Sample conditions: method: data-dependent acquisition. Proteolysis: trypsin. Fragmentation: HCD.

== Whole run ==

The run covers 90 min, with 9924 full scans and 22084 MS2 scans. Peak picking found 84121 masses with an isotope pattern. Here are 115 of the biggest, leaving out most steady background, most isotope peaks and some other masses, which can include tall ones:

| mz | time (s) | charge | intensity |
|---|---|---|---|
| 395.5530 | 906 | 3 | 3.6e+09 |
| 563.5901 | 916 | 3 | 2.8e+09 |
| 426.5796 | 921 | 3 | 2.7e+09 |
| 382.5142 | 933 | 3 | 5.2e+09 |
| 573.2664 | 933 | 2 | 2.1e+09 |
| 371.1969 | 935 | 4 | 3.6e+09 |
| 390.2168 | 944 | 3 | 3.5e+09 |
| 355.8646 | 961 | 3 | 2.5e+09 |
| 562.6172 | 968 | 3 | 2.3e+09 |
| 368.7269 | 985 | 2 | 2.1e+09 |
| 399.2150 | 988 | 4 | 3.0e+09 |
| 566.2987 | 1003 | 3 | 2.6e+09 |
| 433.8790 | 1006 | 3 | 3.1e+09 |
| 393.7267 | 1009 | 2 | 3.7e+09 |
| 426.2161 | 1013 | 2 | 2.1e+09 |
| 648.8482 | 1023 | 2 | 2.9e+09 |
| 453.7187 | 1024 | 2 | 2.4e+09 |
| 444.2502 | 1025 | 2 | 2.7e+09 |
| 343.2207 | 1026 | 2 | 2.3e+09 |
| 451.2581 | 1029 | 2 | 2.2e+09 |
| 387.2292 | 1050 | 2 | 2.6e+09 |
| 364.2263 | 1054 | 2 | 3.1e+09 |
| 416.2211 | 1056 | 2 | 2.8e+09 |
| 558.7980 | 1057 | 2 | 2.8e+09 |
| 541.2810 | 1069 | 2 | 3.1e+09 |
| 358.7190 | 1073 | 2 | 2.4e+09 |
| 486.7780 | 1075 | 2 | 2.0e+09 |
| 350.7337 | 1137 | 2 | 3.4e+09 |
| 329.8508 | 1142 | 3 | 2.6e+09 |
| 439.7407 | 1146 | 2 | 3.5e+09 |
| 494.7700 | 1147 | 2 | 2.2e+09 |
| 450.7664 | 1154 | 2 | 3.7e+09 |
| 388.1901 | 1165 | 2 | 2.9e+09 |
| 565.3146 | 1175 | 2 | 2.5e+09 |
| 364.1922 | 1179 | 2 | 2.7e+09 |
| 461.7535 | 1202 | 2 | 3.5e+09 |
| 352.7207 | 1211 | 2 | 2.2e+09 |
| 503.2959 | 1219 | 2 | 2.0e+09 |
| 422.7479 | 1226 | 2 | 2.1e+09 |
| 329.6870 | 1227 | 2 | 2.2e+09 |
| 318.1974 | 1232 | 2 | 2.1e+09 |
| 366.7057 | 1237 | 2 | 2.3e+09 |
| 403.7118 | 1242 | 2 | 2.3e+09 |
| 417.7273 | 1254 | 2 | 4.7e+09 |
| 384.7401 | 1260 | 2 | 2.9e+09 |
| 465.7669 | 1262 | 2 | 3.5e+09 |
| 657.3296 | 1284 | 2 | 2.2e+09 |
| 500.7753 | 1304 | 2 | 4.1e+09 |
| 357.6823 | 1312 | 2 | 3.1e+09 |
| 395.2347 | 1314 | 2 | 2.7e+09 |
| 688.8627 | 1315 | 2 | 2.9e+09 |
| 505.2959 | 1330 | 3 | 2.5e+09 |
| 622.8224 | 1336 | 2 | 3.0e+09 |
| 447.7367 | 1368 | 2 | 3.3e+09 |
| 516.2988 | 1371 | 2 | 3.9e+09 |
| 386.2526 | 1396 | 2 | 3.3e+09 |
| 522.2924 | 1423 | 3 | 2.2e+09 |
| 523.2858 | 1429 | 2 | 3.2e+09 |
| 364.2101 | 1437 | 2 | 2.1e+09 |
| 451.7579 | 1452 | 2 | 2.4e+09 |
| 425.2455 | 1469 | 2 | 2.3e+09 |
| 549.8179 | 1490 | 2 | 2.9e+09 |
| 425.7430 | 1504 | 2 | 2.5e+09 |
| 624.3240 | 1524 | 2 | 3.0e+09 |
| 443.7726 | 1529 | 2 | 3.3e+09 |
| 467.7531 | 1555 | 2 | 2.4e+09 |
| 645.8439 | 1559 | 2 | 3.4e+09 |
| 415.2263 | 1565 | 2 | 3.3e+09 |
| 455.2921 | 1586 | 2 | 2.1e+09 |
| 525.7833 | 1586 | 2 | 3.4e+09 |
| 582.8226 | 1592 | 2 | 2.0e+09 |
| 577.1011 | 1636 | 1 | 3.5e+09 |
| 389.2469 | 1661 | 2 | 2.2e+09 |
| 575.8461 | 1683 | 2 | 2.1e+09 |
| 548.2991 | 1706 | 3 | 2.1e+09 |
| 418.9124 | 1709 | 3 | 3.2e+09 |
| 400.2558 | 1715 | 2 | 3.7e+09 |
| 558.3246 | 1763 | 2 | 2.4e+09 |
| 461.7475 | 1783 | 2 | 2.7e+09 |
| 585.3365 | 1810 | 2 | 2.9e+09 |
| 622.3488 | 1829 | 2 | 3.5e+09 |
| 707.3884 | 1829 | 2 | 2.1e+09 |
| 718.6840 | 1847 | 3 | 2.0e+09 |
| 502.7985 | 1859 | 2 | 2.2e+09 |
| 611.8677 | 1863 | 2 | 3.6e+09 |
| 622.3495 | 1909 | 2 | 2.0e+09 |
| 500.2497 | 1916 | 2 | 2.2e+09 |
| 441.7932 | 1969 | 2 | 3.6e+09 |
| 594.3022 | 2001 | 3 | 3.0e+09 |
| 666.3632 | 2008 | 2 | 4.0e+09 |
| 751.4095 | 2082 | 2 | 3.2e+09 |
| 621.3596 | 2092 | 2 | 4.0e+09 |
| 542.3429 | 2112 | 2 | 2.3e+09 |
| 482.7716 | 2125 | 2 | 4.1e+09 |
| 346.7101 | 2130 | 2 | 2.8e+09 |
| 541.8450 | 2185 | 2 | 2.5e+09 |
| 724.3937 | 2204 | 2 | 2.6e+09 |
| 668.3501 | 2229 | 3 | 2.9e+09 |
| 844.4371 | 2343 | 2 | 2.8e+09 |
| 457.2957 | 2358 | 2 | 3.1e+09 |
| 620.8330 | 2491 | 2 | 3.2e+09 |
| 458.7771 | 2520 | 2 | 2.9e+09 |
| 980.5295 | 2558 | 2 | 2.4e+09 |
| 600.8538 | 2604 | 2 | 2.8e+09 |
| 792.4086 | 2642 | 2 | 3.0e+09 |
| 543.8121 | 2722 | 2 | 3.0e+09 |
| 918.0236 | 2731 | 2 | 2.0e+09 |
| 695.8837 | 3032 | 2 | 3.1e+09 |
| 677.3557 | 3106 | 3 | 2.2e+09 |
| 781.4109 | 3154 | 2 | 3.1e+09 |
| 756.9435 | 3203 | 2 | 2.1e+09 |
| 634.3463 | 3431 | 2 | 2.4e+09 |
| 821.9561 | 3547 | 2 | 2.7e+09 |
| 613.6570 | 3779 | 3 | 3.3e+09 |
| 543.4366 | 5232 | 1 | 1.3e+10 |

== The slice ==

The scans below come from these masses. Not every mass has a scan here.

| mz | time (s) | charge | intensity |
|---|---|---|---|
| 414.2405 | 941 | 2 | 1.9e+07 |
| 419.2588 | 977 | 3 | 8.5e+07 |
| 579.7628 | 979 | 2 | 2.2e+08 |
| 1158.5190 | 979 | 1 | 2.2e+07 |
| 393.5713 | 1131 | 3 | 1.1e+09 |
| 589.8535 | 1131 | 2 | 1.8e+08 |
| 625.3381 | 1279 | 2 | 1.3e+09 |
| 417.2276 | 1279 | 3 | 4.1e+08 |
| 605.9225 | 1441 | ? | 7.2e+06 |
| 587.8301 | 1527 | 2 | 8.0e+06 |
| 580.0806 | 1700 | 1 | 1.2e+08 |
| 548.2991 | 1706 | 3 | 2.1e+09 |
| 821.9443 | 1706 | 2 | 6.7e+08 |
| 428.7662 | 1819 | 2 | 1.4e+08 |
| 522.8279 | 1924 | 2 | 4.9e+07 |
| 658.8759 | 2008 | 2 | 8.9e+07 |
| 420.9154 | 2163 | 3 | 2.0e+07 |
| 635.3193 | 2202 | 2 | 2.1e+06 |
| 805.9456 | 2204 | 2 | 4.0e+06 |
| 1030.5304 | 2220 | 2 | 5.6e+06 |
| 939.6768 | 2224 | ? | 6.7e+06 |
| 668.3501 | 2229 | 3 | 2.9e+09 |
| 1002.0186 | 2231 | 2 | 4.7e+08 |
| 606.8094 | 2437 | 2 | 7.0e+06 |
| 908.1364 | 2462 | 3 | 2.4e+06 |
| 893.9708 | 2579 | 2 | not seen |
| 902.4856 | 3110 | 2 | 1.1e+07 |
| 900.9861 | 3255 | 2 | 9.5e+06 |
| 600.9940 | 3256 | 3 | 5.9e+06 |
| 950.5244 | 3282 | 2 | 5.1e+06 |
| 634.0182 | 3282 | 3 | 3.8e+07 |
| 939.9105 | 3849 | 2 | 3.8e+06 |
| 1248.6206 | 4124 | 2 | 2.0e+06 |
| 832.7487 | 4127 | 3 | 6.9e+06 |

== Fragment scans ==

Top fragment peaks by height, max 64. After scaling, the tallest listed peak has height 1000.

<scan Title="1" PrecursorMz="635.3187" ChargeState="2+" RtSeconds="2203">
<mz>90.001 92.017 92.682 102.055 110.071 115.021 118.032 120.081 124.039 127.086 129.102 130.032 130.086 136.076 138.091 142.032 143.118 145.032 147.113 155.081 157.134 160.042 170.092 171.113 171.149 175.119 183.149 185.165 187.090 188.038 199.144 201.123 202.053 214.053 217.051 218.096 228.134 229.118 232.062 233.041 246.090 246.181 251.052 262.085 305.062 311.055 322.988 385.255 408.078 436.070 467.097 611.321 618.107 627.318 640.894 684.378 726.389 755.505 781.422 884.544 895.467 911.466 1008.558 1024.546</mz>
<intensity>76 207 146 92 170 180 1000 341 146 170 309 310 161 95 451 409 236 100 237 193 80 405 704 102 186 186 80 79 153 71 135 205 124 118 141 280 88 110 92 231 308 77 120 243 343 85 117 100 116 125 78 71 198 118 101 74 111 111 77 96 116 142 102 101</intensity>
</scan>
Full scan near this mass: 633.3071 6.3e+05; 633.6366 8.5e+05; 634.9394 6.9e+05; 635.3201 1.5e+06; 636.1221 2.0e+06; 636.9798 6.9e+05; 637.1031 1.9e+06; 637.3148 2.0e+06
Rank 1: (cam)-GMINAVSFM(ox)VK (confidence 0.60) / (cam)-GM(ox)INAVSFMVK (confidence 0.10) / something unlisted (confidence 0.30)
The fragments leave the site open.
Fragment assignments (best match):
Imm-F: 120.081
y1-H2O: 129.102
y1-NH3: 130.086
y1: 147.113
a2: 218.096
b2: 246.090
y2: 246.181
y5: 627.318
y6: 726.389
y8: 911.466
y9: 1024.546

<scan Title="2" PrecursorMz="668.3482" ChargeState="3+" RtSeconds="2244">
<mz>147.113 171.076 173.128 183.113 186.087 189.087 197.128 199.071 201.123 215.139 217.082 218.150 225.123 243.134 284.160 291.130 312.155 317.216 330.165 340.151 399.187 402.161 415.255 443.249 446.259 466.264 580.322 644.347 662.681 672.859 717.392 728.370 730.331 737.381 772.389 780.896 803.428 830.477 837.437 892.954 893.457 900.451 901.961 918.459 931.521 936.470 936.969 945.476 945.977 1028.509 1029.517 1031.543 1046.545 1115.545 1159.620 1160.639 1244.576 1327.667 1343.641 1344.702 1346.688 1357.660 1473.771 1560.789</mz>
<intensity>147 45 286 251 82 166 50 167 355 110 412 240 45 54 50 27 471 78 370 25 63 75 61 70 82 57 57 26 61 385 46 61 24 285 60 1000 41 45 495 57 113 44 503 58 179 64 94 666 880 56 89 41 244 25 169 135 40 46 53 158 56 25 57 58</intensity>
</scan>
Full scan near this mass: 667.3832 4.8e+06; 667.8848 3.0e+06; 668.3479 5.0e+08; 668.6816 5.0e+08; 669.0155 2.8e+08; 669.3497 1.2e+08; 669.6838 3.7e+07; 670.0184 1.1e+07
Rank 1: ISELSEGQIDTLRDEVAK (confidence 0.99)
Fragment assignments:
y1: 147.113
a2: 173.128
b2-H2O: 183.113
int. GQ: 186.087
int. SE-CO: 189.087
int. TL-H2O: 197.128
int. SE-H2O: 199.071
b2: 201.123
int. TL: 215.139
int. SE: 217.082
y2: 218.150
int. EL-H2O: 225.123
int. EL: 243.134
b3-H2O: 312.155
y3: 317.216
b3: 330.165
int. SEGQ: 402.161
a4: 415.255
b4: 443.249
y4: 446.259
y8^2+: 466.264
y10^2+: 580.322
y11^2+: 644.347
y12^2+: 672.859
y6: 717.392
y13-H2O^2+: 728.370
y13^2+: 737.381
y14-NH3^2+: 772.389
y14^2+: 780.896
y7: 830.477
y15^2+: 837.437
y16-H2O^2+: 892.954
y16-H2O^2+ isotope: 893.457
y16^2+: 901.961
y8: 931.521
y17-H2O^2+: 936.470
y17-NH3^2+: 936.969
y17^2+: 945.476
y17^2+ isotope: 945.977
y9-NH3: 1029.517
y9: 1046.545
y10: 1159.620
y12: 1344.702
y14: 1560.789

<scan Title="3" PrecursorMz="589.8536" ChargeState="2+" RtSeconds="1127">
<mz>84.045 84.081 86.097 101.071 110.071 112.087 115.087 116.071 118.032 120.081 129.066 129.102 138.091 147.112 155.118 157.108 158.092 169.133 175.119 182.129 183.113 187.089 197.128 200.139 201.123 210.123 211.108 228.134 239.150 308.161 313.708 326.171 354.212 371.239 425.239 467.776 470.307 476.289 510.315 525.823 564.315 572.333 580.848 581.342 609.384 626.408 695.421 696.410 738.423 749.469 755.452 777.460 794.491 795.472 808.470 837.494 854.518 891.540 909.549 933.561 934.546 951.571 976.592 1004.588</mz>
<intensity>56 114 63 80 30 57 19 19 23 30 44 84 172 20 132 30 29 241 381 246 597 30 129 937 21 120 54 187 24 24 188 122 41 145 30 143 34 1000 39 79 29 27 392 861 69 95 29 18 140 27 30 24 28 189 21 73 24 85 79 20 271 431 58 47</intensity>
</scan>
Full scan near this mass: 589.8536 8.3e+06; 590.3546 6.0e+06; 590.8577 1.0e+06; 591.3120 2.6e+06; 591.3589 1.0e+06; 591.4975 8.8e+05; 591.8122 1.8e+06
Rank 1: QVPVEVRPVR (confidence 0.99)
Fragment assignments:
Imm-E-H2O: 84.045
a1: 101.071
Imm-R-NH3: 112.087
y1-H2O: 157.108
y1-NH3: 158.092
int. VP-CO: 169.133
y1: 175.119
int. VP: 197.128
a2: 200.139
b2-H2O: 210.123
b2-NH3: 211.108
b2: 228.134
b3-NH3: 308.161
y5^2+: 313.708
int. PVE: 326.171
y3-NH3: 354.212
y3: 371.239
int. VPVE: 425.239
y8-NH3^2+: 467.776
y8^2+: 476.289
y4-NH3: 510.315
y9^2+: 525.823
parent-H2O^2+: 580.848
parent-NH3^2+: 581.342
y5-NH3: 609.384
y5: 626.408
y6-NH3: 738.423
y6: 755.452
b7: 808.470
y7-NH3: 837.494
y7: 854.518
y8-H2O: 933.561
y8-NH3: 934.546
y8: 951.571
a9: 976.592
b9: 1004.588

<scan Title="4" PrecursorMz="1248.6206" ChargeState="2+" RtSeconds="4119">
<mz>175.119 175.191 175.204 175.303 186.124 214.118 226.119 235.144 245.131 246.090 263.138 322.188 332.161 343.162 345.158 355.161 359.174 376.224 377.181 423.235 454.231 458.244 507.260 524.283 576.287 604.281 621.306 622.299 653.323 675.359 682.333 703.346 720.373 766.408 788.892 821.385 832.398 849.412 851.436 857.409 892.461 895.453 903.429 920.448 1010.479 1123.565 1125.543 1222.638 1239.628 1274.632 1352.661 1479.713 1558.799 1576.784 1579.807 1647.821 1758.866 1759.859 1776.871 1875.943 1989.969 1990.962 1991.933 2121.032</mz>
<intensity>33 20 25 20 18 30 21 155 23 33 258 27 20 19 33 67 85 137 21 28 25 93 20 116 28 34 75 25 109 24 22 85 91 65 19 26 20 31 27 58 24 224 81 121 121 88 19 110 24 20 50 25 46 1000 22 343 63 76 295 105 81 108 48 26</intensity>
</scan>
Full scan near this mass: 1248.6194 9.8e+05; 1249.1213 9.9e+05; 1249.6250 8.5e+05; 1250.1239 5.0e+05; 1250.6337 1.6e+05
Rank 1: YVLMNVEAPQEVIDELETTFR (confidence 0.99)
Fragment assignments:
y1: 175.119
int. NV-CO: 186.124
int. NV: 214.118
int. PQ: 226.119
a2: 235.144
b2-H2O: 245.131
int. MN: 246.090
b2: 263.138
y2: 322.188
int. NVE: 343.162
int. MNV: 345.158
int. PQE: 355.161
int. LMN: 359.174
b3: 376.224
y3: 423.235
int. PQEV: 454.231
int. VLMN: 458.244
b4: 507.260
y4: 524.283
b5-NH3: 604.281
b5: 621.306
y5: 653.323
b6-NH3: 703.346
b6: 720.373
y6: 766.408
y13^2+: 788.892
b7-NH3: 832.398
b7: 849.412
a8: 892.461
y7: 895.453
b8-NH3: 903.429
b8: 920.448
y8: 1010.479
y9: 1123.565
y10: 1222.638
parent-H2O^2+: 1239.628
y12: 1479.713
y13-H2O: 1558.799
y13: 1576.784
y14: 1647.821
y15-H2O: 1758.866
y15-NH3: 1759.859
y15: 1776.871
y16: 1875.943
y17: 1989.969
y17 isotope: 1990.962
y18: 2121.032

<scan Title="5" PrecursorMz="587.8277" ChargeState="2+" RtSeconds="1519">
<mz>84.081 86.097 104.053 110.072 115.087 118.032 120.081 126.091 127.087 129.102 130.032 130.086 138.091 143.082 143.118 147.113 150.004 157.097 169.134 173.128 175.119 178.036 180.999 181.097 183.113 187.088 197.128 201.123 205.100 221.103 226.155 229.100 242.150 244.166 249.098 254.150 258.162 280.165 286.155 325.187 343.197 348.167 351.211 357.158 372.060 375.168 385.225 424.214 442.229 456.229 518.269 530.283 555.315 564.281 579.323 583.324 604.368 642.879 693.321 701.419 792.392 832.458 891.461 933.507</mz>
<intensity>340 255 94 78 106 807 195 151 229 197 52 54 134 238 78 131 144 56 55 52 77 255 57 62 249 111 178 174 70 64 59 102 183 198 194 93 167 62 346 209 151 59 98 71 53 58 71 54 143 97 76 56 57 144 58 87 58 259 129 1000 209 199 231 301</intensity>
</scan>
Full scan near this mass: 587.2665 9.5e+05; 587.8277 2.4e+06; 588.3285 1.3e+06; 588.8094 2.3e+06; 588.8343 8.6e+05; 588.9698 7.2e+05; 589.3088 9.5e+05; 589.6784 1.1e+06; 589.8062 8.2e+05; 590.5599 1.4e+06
Rank 1: AAVTMPSSK(ac)LK (confidence 0.85) / something unlisted (confidence 0.15)
Fragment assignments:
Imm-K-NH3: 84.081
Imm-L/I: 86.097
Imm-M: 104.053
a2: 115.087
Imm-K(ac)-NH3: 126.091
y1-H2O: 129.102
y1-NH3: 130.086
b2: 143.082
Imm-K(ac): 143.118
y1: 147.113
b3: 242.150
b4-H2O: 325.187
b4: 343.197
y6^2+: 351.211
int. PSSK(ac): 442.229
b5-H2O: 456.229
int. PSSK(ac)L: 555.315
y5: 604.368
y6: 701.419
y7: 832.458
y8: 933.507

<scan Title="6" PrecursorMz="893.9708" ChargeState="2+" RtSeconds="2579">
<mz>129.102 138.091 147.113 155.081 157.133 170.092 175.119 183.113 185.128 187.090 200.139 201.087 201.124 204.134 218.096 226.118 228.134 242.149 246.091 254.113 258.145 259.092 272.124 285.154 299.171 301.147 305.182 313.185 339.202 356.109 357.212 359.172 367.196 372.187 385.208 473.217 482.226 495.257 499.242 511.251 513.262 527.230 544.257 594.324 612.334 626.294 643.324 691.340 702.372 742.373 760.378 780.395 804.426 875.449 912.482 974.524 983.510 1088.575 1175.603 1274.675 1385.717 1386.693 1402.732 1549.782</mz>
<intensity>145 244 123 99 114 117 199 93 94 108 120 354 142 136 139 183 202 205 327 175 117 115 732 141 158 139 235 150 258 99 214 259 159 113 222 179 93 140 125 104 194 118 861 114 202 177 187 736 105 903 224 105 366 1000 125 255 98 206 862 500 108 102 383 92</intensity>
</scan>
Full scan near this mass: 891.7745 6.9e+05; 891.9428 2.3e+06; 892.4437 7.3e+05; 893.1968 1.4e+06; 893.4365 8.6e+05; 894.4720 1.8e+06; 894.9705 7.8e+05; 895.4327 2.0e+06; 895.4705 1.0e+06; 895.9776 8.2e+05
Rank 1: EAAIQVSNVAIFN(-nh3)AATGK (confidence 0.70) / something unlisted (confidence 0.30)
Fragment assignments:
y1-H2O: 129.102
y1: 147.113
int. AI-CO: 157.133
int. AI: 185.128
int. QV-CO: 200.139
b2: 201.087
y2: 204.134
int. QV: 228.134
int. IQ: 242.149
b3-H2O: 254.113
b3: 272.124
int. NVA: 285.154
int. VSN: 301.147
y3: 305.182
int. AIQ: 313.185
a4: 357.212
b4-H2O: 367.196
int. SNVA: 372.187
b4: 385.208
b5-H2O: 495.257
b5: 513.262
b6-H2O: 594.324
b6: 612.334
y7: 691.340
y8: 804.426
b9: 912.482
y10: 974.524
b10: 983.510
y11: 1088.575
y12: 1175.603
y13: 1274.675
y14: 1402.732

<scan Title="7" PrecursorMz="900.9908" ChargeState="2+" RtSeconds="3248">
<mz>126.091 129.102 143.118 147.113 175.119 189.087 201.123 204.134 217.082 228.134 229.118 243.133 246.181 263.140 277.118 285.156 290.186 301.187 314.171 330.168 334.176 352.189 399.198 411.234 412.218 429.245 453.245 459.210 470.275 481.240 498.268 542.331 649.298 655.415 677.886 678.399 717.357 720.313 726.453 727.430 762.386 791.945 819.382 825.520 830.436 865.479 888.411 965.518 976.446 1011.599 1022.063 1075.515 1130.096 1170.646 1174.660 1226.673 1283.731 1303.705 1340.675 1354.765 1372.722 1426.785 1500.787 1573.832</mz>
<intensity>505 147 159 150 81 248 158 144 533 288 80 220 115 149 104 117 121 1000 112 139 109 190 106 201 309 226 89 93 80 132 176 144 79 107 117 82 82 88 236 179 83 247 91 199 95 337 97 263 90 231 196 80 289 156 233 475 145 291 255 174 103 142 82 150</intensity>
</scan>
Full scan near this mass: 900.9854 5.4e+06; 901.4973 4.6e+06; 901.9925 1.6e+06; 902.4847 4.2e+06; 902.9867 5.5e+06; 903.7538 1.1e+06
Rank 1: GK(ac)GNVEYWVALIQPGK (confidence 0.65) / (ac)-GKGNVEYWVALIQPGK (confidence 0.20)
The fragments leave the site open.
Fragment assignments (best match):
Imm-K(ac)-NH3: 126.091
y1-H2O: 129.102
Imm-K(ac): 143.118
y1: 147.113
y2: 204.134
b2: 228.134
b3: 285.156
y3: 301.187
b4: 399.198
y4-H2O: 411.234
y4-NH3: 412.218
y4: 429.245
a5: 470.275
b5-NH3: 481.240
b5: 498.268
y5: 542.331
y6: 655.415
y7: 726.453
y8: 825.520
b8: 976.446
y9: 1011.599
b9: 1075.515
y10: 1174.660
y11: 1303.705
b12: 1372.722
b13: 1500.787
y14: 1573.832

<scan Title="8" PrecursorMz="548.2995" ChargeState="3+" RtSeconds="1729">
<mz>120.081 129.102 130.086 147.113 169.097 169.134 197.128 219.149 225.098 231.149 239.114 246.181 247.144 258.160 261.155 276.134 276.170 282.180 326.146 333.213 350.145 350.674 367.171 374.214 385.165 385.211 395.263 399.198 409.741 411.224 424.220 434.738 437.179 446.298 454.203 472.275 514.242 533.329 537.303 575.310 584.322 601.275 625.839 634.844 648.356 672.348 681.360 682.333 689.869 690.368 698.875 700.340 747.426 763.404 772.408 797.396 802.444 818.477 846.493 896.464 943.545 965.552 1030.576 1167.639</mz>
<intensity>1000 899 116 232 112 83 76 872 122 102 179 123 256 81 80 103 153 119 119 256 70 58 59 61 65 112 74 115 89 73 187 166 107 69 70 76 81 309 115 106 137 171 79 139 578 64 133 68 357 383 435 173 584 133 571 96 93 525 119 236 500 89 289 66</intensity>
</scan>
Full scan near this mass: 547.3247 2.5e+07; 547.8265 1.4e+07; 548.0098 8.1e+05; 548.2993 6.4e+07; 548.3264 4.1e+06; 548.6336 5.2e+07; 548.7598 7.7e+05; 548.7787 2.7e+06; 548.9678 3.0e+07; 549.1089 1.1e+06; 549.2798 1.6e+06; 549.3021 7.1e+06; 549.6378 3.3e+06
Rank 1: VFQTHSPVVDSISVK (confidence 0.99)
Fragment assignments:
Imm-F: 120.081
y1-H2O: 129.102
y1-NH3: 130.086
y1: 147.113
int. PV-CO: 169.134
int. PV: 197.128
a2: 219.149
int. HS: 225.098
int. TH: 239.114
y2: 246.181
b2: 247.144
y5-H2O^2+: 258.160
int. FQ: 276.134
int. THS: 326.146
y3: 333.213
b6^2+: 350.674
int. QTH: 367.171
y7^2+: 374.214
b7^2+: 399.198
int. PVVD: 411.224
y4: 446.298
int. QTHS: 454.203
y9^2+: 472.275
int. FQTH: 514.242
y5: 533.329
y11^2+: 584.322
y12-H2O^2+: 625.839
y12^2+: 634.844
y6: 648.356
a6: 672.348
b6-H2O: 682.333
y13-H2O^2+: 689.869
y13-NH3^2+: 690.368
y13^2+: 698.875
b6: 700.340
y7: 747.426
y14-H2O^2+: 763.404
y14^2+: 772.408
b7: 797.396
y8: 846.493
b8: 896.464
y9: 943.545
y10: 1030.576
y11: 1167.639

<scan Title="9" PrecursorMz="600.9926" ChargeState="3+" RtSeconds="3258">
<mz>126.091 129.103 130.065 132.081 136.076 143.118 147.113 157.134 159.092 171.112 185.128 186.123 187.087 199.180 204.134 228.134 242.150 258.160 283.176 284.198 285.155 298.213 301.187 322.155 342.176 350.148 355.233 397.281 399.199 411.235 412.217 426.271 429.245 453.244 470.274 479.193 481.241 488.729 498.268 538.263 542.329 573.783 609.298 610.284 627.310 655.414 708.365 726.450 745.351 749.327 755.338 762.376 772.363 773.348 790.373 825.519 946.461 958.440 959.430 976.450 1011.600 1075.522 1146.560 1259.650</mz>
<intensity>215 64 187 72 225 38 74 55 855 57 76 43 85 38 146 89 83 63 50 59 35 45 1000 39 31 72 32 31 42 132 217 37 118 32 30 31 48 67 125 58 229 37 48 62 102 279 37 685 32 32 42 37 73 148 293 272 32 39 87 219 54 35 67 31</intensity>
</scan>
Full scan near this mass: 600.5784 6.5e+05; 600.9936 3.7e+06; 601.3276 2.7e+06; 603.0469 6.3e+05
Rank 1: (ac)-GKGNVEYWVALIQPGK (confidence 0.65) / GK(ac)GNVEYWVALIQPGK (confidence 0.15) / something unlisted (confidence 0.20)
The fragments leave the site open.
Fragment assignments (best match):
y1-H2O: 129.103
Imm-Y: 136.076
int. VA-CO: 143.118
y1: 147.113
int. AL-CO: 157.134
Imm-W: 159.092
int. VA: 171.112
int. AL: 185.128
y2-H2O: 186.123
y2: 204.134
b2: 228.134
int. IQ: 242.150
y3-H2O: 283.176
int. VAL: 284.198
b3: 285.155
int. ALI: 298.213
y3: 301.187
int. YW-CO: 322.155
int. YW: 350.148
int. LIQ: 355.233
int. VALI: 397.281
b4: 399.199
y4-H2O: 411.235
y4-NH3: 412.217
int. ALIQ: 426.271
y4: 429.245
a5: 470.274
int. EYW: 479.193
b5-NH3: 481.241
b8^2+: 488.729
b5: 498.268
b9^2+: 538.263
y5: 542.329
b10^2+: 573.783
b6-H2O: 609.298
b6-NH3: 610.284
b6: 627.310
y6: 655.414
y7: 726.450
a7: 762.376
b7-H2O: 772.363
b7-NH3: 773.348
b7: 790.373
y8: 825.519
b8-H2O: 958.440
b8-NH3: 959.430
b8: 976.450
y9: 1011.600
b9: 1075.522
b10: 1146.560
b11: 1259.650

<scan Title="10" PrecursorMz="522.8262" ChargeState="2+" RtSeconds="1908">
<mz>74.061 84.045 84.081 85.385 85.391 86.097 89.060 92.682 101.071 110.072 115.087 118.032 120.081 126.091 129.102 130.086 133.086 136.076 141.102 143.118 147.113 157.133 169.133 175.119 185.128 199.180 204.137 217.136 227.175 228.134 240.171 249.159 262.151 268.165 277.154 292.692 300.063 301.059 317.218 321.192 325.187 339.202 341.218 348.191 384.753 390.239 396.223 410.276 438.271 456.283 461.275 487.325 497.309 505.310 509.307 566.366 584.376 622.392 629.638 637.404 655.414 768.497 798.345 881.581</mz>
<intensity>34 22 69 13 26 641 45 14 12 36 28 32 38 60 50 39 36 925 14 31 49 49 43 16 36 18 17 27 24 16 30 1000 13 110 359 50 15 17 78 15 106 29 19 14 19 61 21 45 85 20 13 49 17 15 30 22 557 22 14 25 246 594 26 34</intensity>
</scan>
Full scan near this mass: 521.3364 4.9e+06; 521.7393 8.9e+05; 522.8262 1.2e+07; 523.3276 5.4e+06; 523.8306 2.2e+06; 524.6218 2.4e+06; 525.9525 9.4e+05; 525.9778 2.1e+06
Rank 1: YILAPK(ac)GLK (confidence 0.70) / YILAPK(ac)GIK (confidence 0.20)
Mass alone cannot separate the I and L versions.
Fragment assignments (best match):
Imm-K-NH3: 84.081
Imm-L/I: 86.097
Imm-K(ac)-NH3: 126.091
y1-H2O: 129.102
y1-NH3: 130.086
Imm-Y: 136.076
Imm-K(ac): 143.118
y1: 147.113
int. LA-CO: 157.133
int. LA: 185.128
int. IL-CO: 199.180
int. IL: 227.175
int. K(ac)G: 228.134
int. PK(ac)-CO: 240.171
a2: 249.159
int. PK(ac): 268.165
b2: 277.154
y5^2+: 292.692
y3: 317.218
int. PK(ac)G: 325.187
int. APK(ac): 339.202
int. K(ac)GL: 341.218
y7^2+: 384.753
b3: 390.239
int. APK(ac)G: 396.223
int. PK(ac)GL: 438.271
b4: 461.275
y4: 487.325
y5: 584.376
y6: 655.414
y7: 768.497
y8: 881.581

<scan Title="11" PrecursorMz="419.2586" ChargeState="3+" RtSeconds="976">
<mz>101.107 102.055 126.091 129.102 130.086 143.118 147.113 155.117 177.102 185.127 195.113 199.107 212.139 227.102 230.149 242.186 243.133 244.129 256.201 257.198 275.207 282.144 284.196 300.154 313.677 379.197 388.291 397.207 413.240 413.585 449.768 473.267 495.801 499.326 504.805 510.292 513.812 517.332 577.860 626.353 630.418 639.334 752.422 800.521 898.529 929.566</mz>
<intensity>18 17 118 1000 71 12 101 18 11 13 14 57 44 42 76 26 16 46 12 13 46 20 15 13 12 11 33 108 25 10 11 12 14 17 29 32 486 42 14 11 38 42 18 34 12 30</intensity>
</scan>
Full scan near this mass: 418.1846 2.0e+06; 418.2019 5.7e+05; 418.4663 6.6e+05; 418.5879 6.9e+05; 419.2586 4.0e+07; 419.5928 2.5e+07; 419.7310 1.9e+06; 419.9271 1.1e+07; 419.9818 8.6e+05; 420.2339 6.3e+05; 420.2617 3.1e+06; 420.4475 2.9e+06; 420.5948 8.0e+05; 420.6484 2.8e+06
Rank 1: TKPEK(ac)LELKK (confidence 0.45) / TKPEK(ac)IEIKK (confidence 0.45)
Mass alone cannot separate the I and L versions.
Fragment assignments (best match):
Imm-K: 101.107
Imm-E: 102.055
Imm-K(ac)-NH3: 126.091
y1-H2O: 129.102
y1-NH3: 130.086
Imm-K(ac): 143.118
y1: 147.113
b2-H2O: 212.139
b2: 230.149
y2-H2O: 257.198
y2: 275.207
b5^2+: 313.677
int. PEK(ac)-H2O: 379.197
y3: 388.291
int. PEK(ac): 397.207
int. EK(ac)L: 413.240
parent-NH3^3+: 413.585
y4-H2O: 499.326
y8-H2O^2+: 504.805
int. PEK(ac)L: 510.292
y8^2+: 513.812
y4: 517.332
y9^2+: 577.860
b5: 626.353
y5: 630.418
int. PEK(ac)LE: 639.334
int. PEK(ac)LEL: 752.422
y6: 800.521
y7: 929.566

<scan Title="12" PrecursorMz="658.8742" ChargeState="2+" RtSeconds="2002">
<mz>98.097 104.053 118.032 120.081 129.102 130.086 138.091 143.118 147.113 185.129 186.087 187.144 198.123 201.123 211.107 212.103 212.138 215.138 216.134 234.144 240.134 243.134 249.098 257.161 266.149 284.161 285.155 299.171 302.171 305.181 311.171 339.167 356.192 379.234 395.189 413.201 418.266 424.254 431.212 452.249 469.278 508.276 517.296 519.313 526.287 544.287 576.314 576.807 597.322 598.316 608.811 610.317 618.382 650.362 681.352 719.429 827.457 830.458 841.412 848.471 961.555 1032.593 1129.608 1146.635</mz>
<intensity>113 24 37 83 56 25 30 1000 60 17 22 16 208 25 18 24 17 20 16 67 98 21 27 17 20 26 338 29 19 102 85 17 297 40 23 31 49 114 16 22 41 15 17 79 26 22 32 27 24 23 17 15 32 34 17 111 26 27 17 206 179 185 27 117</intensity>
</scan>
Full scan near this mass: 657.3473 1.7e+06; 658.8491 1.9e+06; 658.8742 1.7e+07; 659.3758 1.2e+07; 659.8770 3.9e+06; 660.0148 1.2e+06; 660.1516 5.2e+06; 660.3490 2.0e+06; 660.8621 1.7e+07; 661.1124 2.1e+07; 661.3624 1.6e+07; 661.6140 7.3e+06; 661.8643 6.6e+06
Rank 1: (cam)-INALETVTIASK (confidence 0.80) / something unlisted (confidence 0.20)
Fragment assignments:
y1-H2O: 129.102
y1-NH3: 130.086
a1: 143.118
y1: 147.113
int. AL: 185.129
int. NA: 186.087
int. TI-CO: 187.144
int. TV: 201.123
int. TI: 215.138
y2-H2O: 216.134
y2: 234.144
int. LE: 243.134
a2: 257.161
int. TVT-H2O: 284.161
b2: 285.155
int. NAL: 299.171
int. TVT: 302.171
y3: 305.181
b3-NH3: 339.167
b3: 356.192
y4: 418.266
int. ETVT: 431.212
b4-NH3: 452.249
b4: 469.278
y5: 519.313
b5: 598.316
y6: 618.382
parent-NH3^2+: 650.362
b6-H2O: 681.352
y7: 719.429
y8-H2O: 830.458
y8: 848.471
y9: 961.555
y10: 1032.593
y11-NH3: 1129.608
y11: 1146.635

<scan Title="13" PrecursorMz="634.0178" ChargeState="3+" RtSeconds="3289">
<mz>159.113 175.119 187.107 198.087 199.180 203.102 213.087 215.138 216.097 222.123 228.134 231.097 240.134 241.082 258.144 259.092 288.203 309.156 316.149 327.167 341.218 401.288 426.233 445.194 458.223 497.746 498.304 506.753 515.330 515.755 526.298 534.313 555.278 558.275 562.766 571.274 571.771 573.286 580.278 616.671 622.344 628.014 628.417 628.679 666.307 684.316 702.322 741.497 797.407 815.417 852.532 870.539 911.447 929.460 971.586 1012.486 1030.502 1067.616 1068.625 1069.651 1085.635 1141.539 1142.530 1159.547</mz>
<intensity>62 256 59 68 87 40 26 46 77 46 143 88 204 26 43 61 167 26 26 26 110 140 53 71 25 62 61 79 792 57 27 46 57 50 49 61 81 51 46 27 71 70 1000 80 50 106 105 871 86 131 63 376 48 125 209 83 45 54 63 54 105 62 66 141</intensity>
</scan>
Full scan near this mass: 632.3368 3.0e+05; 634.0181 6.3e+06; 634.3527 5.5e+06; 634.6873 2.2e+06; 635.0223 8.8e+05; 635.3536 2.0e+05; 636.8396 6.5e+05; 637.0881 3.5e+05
Rank 1: EKSVEELNTELLNLLR (confidence 0.99)
Fragment assignments:
int. SV-CO: 159.113
y1: 175.119
int. SV: 187.107
int. NT-H2O: 198.087
int. TE-CO: 203.102
int. TE-H2O: 213.087
int. NT: 216.097
int. LN: 228.134
int. TE: 231.097
b2-H2O: 240.134
int. EE-H2O: 241.082
b2: 258.144
int. EE: 259.092
y2: 288.203
int. SVE: 316.149
b3-H2O: 327.167
int. LLN: 341.218
y3: 401.288
b4-H2O: 426.233
int. SVEE: 445.194
int. ELNT: 458.223
y4-NH3: 498.304
b9-H2O^2+: 506.753
y4: 515.330
b9^2+: 515.755
y9-H2O^2+: 534.313
b5-H2O: 555.278
b10-H2O^2+: 571.274
b10-NH3^2+: 571.771
b5: 573.286
b10^2+: 580.278
parent-H2O^3+: 628.014
y5: 628.417
b6-H2O: 684.316
b6: 702.322
y6: 741.497
b7-H2O: 797.407
b7: 815.417
y7-H2O: 852.532
y7: 870.539
b8-H2O: 911.447
b8: 929.460
y8: 971.586
b9-H2O: 1012.486
b9: 1030.502
y9-H2O: 1067.616
y9-H2O isotope: 1068.625
y9: 1085.635
b10-H2O: 1141.539
b10-NH3: 1142.530
b10: 1159.547

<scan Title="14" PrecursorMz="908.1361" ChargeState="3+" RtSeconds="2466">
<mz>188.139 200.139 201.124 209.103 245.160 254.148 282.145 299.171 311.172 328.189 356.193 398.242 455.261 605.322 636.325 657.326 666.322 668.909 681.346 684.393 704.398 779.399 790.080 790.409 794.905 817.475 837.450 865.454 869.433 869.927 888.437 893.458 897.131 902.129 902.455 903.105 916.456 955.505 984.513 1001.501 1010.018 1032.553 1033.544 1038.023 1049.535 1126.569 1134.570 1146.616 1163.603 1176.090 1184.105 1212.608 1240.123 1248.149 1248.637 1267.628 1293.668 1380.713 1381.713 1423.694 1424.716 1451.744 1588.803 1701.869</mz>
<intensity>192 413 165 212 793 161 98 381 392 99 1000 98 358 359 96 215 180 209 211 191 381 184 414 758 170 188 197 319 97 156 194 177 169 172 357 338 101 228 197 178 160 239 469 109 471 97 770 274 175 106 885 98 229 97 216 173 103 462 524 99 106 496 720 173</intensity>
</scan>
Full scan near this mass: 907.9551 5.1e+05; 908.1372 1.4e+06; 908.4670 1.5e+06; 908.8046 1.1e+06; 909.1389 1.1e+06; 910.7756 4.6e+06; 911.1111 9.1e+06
Rank 1: KQVWDGVAHIHASFNNTIVTITDR (confidence 0.75) / something unlisted (confidence 0.25)
Fragment assignments:
y5: 605.322
b11^2+: 636.325
b5: 657.326
y6: 704.398
y14^2+: 794.905
y7: 817.475
parent-H2O^3+: 902.129
parent-NH3^3+: 902.455
y17^2+: 955.505
b18-NH3^2+: 1001.501
b18^2+: 1010.018
y9: 1032.553
y19^2+: 1033.544
y10: 1146.616
y21^2+: 1184.105
y11: 1293.668
y12: 1380.713
y12 isotope: 1381.713
y13: 1451.744
y14: 1588.803
y15: 1701.869

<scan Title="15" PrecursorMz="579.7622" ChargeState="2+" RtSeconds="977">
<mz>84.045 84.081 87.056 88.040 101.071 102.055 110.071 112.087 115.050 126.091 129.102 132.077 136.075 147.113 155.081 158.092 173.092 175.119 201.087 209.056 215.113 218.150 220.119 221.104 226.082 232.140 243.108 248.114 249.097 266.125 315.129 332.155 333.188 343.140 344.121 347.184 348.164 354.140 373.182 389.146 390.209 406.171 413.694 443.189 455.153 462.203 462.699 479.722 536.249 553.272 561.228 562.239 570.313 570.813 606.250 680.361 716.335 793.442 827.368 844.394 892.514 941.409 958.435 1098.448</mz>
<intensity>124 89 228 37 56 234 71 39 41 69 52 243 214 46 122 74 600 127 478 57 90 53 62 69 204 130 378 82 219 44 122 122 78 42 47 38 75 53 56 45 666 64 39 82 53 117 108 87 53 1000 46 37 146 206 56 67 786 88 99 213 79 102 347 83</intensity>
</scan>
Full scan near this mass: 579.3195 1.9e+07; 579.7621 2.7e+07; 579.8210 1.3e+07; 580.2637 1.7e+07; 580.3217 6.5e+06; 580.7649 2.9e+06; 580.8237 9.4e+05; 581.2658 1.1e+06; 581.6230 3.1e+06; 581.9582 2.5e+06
Rank 1: AENQYYGTGR (confidence 0.99)
Fragment assignments:
Imm-E-H2O: 84.045
Imm-N: 87.056
Imm-Q: 101.071
Imm-E: 102.055
Imm-R-NH3: 112.087
Imm-Y: 136.075
y1-NH3: 158.092
a2: 173.092
y1: 175.119
b2: 201.087
y2-NH3: 215.113
y2: 232.140
int. NQ: 243.108
b3: 315.129
y3: 333.188
y4-NH3: 373.182
y4: 390.209
int. NQY: 406.171
y7-H2O^2+: 413.694
b4: 443.189
y8^2+: 479.722
y5-NH3: 536.249
y5: 553.272
b5: 606.250
y6: 716.335
y7-NH3: 827.368
y7: 844.394
y8-NH3: 941.409
y8: 958.435

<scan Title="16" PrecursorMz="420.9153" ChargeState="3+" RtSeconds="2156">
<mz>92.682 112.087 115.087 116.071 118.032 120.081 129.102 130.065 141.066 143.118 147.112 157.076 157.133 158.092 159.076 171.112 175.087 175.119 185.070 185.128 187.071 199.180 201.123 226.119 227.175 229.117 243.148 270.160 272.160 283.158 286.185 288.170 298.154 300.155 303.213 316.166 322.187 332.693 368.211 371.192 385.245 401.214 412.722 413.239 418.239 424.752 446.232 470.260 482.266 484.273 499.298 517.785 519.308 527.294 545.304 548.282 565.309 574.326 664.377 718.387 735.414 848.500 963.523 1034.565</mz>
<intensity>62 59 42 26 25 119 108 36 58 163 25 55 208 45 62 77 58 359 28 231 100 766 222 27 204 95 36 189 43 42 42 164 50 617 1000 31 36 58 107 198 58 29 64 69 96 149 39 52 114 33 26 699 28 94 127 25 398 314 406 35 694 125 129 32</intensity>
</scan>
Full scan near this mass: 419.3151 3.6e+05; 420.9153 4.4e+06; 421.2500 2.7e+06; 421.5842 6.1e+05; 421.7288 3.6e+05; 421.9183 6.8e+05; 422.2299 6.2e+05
Rank 1: LIADIRLAGYR (confidence 0.40) / IAIDLAAVYRR (confidence 0.20) / something unlisted (confidence 0.40)
The evidence is split between these peptides.
Fragment assignments (best match):
Imm-R-NH3: 112.087
y1-NH3: 158.092
y1: 175.119
a2: 199.180
b2: 227.175
y6^2+: 368.211
b4: 413.239
y7^2+: 424.752
y8^2+: 482.266
y9^2+: 517.785
y10^2+: 574.326
y6-NH3: 718.387
y6: 735.414
y7: 848.500
y8: 963.523
y9: 1034.565

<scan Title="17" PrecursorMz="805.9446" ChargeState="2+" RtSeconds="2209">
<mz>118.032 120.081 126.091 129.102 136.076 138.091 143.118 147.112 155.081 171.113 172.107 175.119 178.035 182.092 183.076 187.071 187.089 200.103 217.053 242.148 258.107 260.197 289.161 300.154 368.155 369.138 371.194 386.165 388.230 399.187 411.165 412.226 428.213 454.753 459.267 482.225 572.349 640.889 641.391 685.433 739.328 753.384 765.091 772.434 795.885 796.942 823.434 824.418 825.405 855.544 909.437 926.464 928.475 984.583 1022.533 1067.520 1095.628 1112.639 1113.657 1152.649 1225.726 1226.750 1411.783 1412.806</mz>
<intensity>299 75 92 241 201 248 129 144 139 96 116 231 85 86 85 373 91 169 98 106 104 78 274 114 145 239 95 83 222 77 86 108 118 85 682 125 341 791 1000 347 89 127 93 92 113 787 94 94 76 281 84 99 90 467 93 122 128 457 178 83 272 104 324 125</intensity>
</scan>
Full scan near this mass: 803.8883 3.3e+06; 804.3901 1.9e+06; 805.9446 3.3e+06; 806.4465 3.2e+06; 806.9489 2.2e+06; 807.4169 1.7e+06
Rank 1: QAGELQEK(ac)LIAVNR (confidence 0.90)
Fragment assignments:
Imm-K(ac)-NH3: 126.091
Imm-K(ac): 143.118
int. AV: 171.113
a2: 172.107
y1: 175.119
b2-H2O: 182.092
b2-NH3: 183.076
int. GE: 187.071
b2: 200.103
int. LQ: 242.148
int. QE: 258.107
y2: 289.161
int. EK(ac): 300.154
b4-H2O: 368.155
b4-NH3: 369.138
int. ELQ: 371.194
b4: 386.165
y3: 388.230
int. QEK(ac): 428.213
y4: 459.267
b5-NH3: 482.225
y5: 572.349
y6: 685.433
b7-NH3: 739.328
parent-H2O^2+: 796.942
y7: 855.544
b8-NH3: 909.437
b8: 926.464
y8: 984.583
y9-NH3: 1095.628
y9: 1112.639
y10: 1225.726
y12: 1411.783

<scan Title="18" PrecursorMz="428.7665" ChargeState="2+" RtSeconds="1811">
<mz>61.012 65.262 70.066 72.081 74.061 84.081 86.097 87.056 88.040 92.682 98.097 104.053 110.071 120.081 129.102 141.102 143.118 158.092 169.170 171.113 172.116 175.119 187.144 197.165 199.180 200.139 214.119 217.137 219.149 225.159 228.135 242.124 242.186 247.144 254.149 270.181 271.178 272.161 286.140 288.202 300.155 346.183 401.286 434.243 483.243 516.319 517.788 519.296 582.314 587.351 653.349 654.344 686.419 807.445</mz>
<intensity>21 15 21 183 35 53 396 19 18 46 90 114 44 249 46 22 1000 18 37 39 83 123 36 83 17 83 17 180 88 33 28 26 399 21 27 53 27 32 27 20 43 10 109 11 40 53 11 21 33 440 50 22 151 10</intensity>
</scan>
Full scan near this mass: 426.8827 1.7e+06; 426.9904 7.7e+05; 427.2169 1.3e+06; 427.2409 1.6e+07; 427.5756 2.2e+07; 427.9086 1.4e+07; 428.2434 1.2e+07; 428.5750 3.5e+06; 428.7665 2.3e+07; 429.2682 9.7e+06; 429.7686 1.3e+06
Rank 1: no reliable match

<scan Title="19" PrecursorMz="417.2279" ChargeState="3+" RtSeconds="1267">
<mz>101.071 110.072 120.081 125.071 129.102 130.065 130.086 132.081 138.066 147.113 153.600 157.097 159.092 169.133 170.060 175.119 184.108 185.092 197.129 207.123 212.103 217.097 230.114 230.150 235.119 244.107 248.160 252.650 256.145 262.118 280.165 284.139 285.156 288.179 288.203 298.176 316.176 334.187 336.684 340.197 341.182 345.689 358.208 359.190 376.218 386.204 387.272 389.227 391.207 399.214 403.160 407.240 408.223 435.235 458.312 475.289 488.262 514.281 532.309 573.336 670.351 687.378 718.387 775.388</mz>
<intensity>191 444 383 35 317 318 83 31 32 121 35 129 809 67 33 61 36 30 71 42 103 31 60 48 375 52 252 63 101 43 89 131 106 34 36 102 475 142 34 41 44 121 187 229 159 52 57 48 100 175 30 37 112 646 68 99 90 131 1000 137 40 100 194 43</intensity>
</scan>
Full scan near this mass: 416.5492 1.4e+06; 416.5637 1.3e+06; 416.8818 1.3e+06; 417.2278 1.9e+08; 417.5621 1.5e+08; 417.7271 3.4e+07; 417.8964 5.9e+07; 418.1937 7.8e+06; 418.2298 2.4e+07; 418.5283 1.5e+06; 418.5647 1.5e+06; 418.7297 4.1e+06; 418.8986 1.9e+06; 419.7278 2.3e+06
Rank 1: HPVTPWGVQTK (confidence 0.99)
Fragment assignments:
Imm-Q: 101.071
Imm-H: 110.072
y1-H2O: 129.102
y1-NH3: 130.086
y1: 147.113
int. GV: 157.097
Imm-W: 159.092
int. PV-CO: 169.133
int. PV: 197.129
a2: 207.123
int. QT-H2O: 212.103
int. QT: 230.114
y2-H2O: 230.150
b2: 235.119
int. WG: 244.107
y2: 248.160
int. PW-CO: 256.145
int. PVT-H2O: 280.165
int. PW: 284.139
int. GVQ: 285.156
int. PVT: 298.176
b3-H2O: 316.176
b3: 334.187
y3-H2O: 358.208
y3-NH3: 359.190
y3: 376.218
int. GVQT: 386.204
a4: 407.240
y7^2+: 408.223
b4: 435.235
y4: 475.289
b5-H2O: 514.281
y5: 532.309
y6: 718.387
b7: 775.388
Probable second peptide in the scan: FNDAVIR (2+), giving y1 175.119, b2 262.118, y2 288.203, y3 387.272, y4 458.312, y5 573.336, y6 687.378

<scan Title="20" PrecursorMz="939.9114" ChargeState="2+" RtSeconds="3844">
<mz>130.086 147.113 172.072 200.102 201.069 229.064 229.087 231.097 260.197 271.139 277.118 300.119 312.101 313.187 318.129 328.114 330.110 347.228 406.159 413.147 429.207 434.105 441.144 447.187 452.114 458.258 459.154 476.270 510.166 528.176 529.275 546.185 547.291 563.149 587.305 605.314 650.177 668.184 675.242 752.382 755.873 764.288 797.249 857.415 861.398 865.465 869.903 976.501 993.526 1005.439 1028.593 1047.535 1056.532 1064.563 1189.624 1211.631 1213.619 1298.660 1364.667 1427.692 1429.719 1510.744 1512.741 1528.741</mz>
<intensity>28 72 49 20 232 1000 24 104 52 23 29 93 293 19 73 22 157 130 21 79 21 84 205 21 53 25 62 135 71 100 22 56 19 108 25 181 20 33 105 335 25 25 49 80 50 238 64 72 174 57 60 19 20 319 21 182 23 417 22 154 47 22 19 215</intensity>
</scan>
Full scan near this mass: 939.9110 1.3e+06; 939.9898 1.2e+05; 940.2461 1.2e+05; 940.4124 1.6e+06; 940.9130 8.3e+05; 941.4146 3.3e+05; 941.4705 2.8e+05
Rank 1: no reliable match

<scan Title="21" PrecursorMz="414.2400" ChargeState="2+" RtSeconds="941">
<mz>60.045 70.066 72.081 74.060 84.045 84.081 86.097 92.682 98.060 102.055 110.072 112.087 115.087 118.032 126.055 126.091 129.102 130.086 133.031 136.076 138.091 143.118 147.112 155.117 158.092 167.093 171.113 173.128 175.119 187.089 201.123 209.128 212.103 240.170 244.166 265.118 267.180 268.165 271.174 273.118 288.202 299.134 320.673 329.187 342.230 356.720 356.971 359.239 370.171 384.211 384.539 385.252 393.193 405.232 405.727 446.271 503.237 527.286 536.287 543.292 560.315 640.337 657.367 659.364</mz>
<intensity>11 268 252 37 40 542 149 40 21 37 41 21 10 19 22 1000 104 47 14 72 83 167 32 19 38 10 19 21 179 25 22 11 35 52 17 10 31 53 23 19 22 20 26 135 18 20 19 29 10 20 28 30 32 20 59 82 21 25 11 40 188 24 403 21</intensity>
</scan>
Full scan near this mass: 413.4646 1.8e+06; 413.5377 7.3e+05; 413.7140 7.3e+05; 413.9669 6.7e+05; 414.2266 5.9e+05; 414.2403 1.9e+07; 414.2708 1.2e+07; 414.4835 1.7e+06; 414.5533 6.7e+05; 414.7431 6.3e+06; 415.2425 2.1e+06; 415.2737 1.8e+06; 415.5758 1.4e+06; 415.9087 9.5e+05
Rank 1: K(ac)PNSALR (confidence 0.85) / something unlisted (confidence 0.15)
Fragment assignments:
Imm-S: 60.045
Imm-P: 70.066
Imm-L/I: 86.097
Imm-R-NH3: 112.087
Imm-K(ac)-NH3: 126.091
a1: 143.118
y1-NH3: 158.092
y1: 175.119
a2: 240.170
b2: 268.165
y2-NH3: 271.174
int. NSA: 273.118
y2: 288.202
int. PNS: 299.134
y6-NH3^2+: 320.673
y6^2+: 329.187
y3: 359.239
int. PNSA: 370.171
parent-H2O^2+: 405.232
parent-NH3^2+: 405.727
y4: 446.271
y5-NH3: 543.292
y5: 560.315
y6-NH3: 640.337
y6: 657.367

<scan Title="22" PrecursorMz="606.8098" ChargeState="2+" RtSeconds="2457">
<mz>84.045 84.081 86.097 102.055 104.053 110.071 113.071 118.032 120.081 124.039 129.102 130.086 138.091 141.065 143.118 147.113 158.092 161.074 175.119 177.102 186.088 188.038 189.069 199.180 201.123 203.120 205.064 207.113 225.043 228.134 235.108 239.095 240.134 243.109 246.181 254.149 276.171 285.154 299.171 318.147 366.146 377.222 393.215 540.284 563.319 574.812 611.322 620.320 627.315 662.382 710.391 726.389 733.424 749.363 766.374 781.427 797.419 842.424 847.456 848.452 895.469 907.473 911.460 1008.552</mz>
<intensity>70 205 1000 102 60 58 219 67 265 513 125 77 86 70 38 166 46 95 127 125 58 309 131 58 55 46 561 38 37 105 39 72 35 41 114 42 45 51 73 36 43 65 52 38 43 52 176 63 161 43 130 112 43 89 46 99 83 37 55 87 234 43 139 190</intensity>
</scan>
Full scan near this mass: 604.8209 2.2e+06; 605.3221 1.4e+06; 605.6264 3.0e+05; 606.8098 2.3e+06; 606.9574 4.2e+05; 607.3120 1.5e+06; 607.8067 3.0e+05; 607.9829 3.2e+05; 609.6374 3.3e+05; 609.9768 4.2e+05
Rank 1: GM(ox)INAVSFMVK (confidence 0.99)
Fragment assignments:
Imm-K-NH3: 84.081
Imm-L/I: 86.097
Imm-M: 104.053
Imm-F: 120.081
y1-H2O: 129.102
y1-NH3: 130.086
b2-CH4SO: 141.065
y1: 147.113
int. NA-CO: 158.092
int. NA: 186.088
b2: 205.064
int. SF-CO: 207.113
int. IN: 228.134
int. SF: 235.108
y2: 246.181
b3-CH4SO: 254.149
int. NAV: 285.154
int. INA: 299.171
b3: 318.147
int. SFM: 366.146
y3: 377.222
parent-CH4SO^2+: 574.812
y5: 611.322
y6: 710.391
y7: 781.427
y8: 895.469
y9: 1008.552

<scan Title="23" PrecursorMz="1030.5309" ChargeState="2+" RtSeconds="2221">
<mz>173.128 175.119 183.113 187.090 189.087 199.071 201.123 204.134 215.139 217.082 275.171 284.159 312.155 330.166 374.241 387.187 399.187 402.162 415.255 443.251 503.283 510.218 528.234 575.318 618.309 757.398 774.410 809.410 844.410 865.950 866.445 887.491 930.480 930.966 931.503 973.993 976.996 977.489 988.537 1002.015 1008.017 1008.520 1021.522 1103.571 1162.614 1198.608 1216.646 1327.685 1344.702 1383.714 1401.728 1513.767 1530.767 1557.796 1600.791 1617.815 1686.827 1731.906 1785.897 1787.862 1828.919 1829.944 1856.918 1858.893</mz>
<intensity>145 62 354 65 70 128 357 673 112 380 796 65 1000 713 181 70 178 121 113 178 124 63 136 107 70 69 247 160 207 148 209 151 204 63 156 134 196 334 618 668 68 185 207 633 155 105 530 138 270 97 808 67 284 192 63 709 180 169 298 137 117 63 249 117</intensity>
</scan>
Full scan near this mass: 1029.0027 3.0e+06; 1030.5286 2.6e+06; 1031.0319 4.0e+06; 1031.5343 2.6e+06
Rank 1: none found

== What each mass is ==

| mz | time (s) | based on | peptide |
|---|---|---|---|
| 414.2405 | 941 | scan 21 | K(ac)PNSALR |
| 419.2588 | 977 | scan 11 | TKPEK(ac)LELKK (I or L uncertain) |
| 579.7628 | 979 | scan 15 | AENQYYGTGR |
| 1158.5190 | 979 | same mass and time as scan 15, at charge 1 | AENQYYGTGR |
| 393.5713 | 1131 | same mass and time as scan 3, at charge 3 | QVPVEVRPVR |
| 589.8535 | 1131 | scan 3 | QVPVEVRPVR |
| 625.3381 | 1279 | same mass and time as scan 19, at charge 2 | HPVTPWGVQTK |
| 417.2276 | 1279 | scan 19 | HPVTPWGVQTK |
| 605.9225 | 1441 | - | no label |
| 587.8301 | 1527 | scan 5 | AAVTMPSSK(ac)LK |
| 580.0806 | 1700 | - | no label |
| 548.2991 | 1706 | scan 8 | VFQTHSPVVDSISVK |
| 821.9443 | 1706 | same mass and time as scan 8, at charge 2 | VFQTHSPVVDSISVK |
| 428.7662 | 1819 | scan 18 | no label |
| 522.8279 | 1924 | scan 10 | YILAPK(ac)GLK (I or L uncertain) |
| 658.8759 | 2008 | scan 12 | (cam)-INALETVTIASK (uncertain) |
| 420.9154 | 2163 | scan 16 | LIADIRLAGYR (only a guess) |
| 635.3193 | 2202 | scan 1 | (cam)-GMINAVSFM(ox)VK (uncertain) |
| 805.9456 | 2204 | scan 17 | QAGELQEK(ac)LIAVNR |
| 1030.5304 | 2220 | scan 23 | no label |
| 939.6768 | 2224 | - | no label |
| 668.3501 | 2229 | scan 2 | ISELSEGQIDTLRDEVAK |
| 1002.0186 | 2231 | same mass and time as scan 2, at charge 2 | ISELSEGQIDTLRDEVAK |
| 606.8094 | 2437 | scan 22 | GM(ox)INAVSFMVK |
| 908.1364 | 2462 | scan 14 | KQVWDGVAHIHASFNNTIVTITDR (uncertain) |
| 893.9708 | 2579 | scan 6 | EAAIQVSNVAIFN(-nh3)AATGK (uncertain) |
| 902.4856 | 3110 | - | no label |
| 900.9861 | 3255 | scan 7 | GK(ac)GNVEYWVALIQPGK (site uncertain) |
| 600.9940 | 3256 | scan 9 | (ac)-GKGNVEYWVALIQPGK (uncertain) |
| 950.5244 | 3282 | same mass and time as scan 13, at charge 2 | EKSVEELNTELLNLLR |
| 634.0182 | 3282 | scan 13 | EKSVEELNTELLNLLR |
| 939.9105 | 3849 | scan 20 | no label |
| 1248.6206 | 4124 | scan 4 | YVLMNVEAPQEVIDELETTFR |
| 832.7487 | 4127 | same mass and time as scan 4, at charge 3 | YVLMNVEAPQEVIDELETTFR |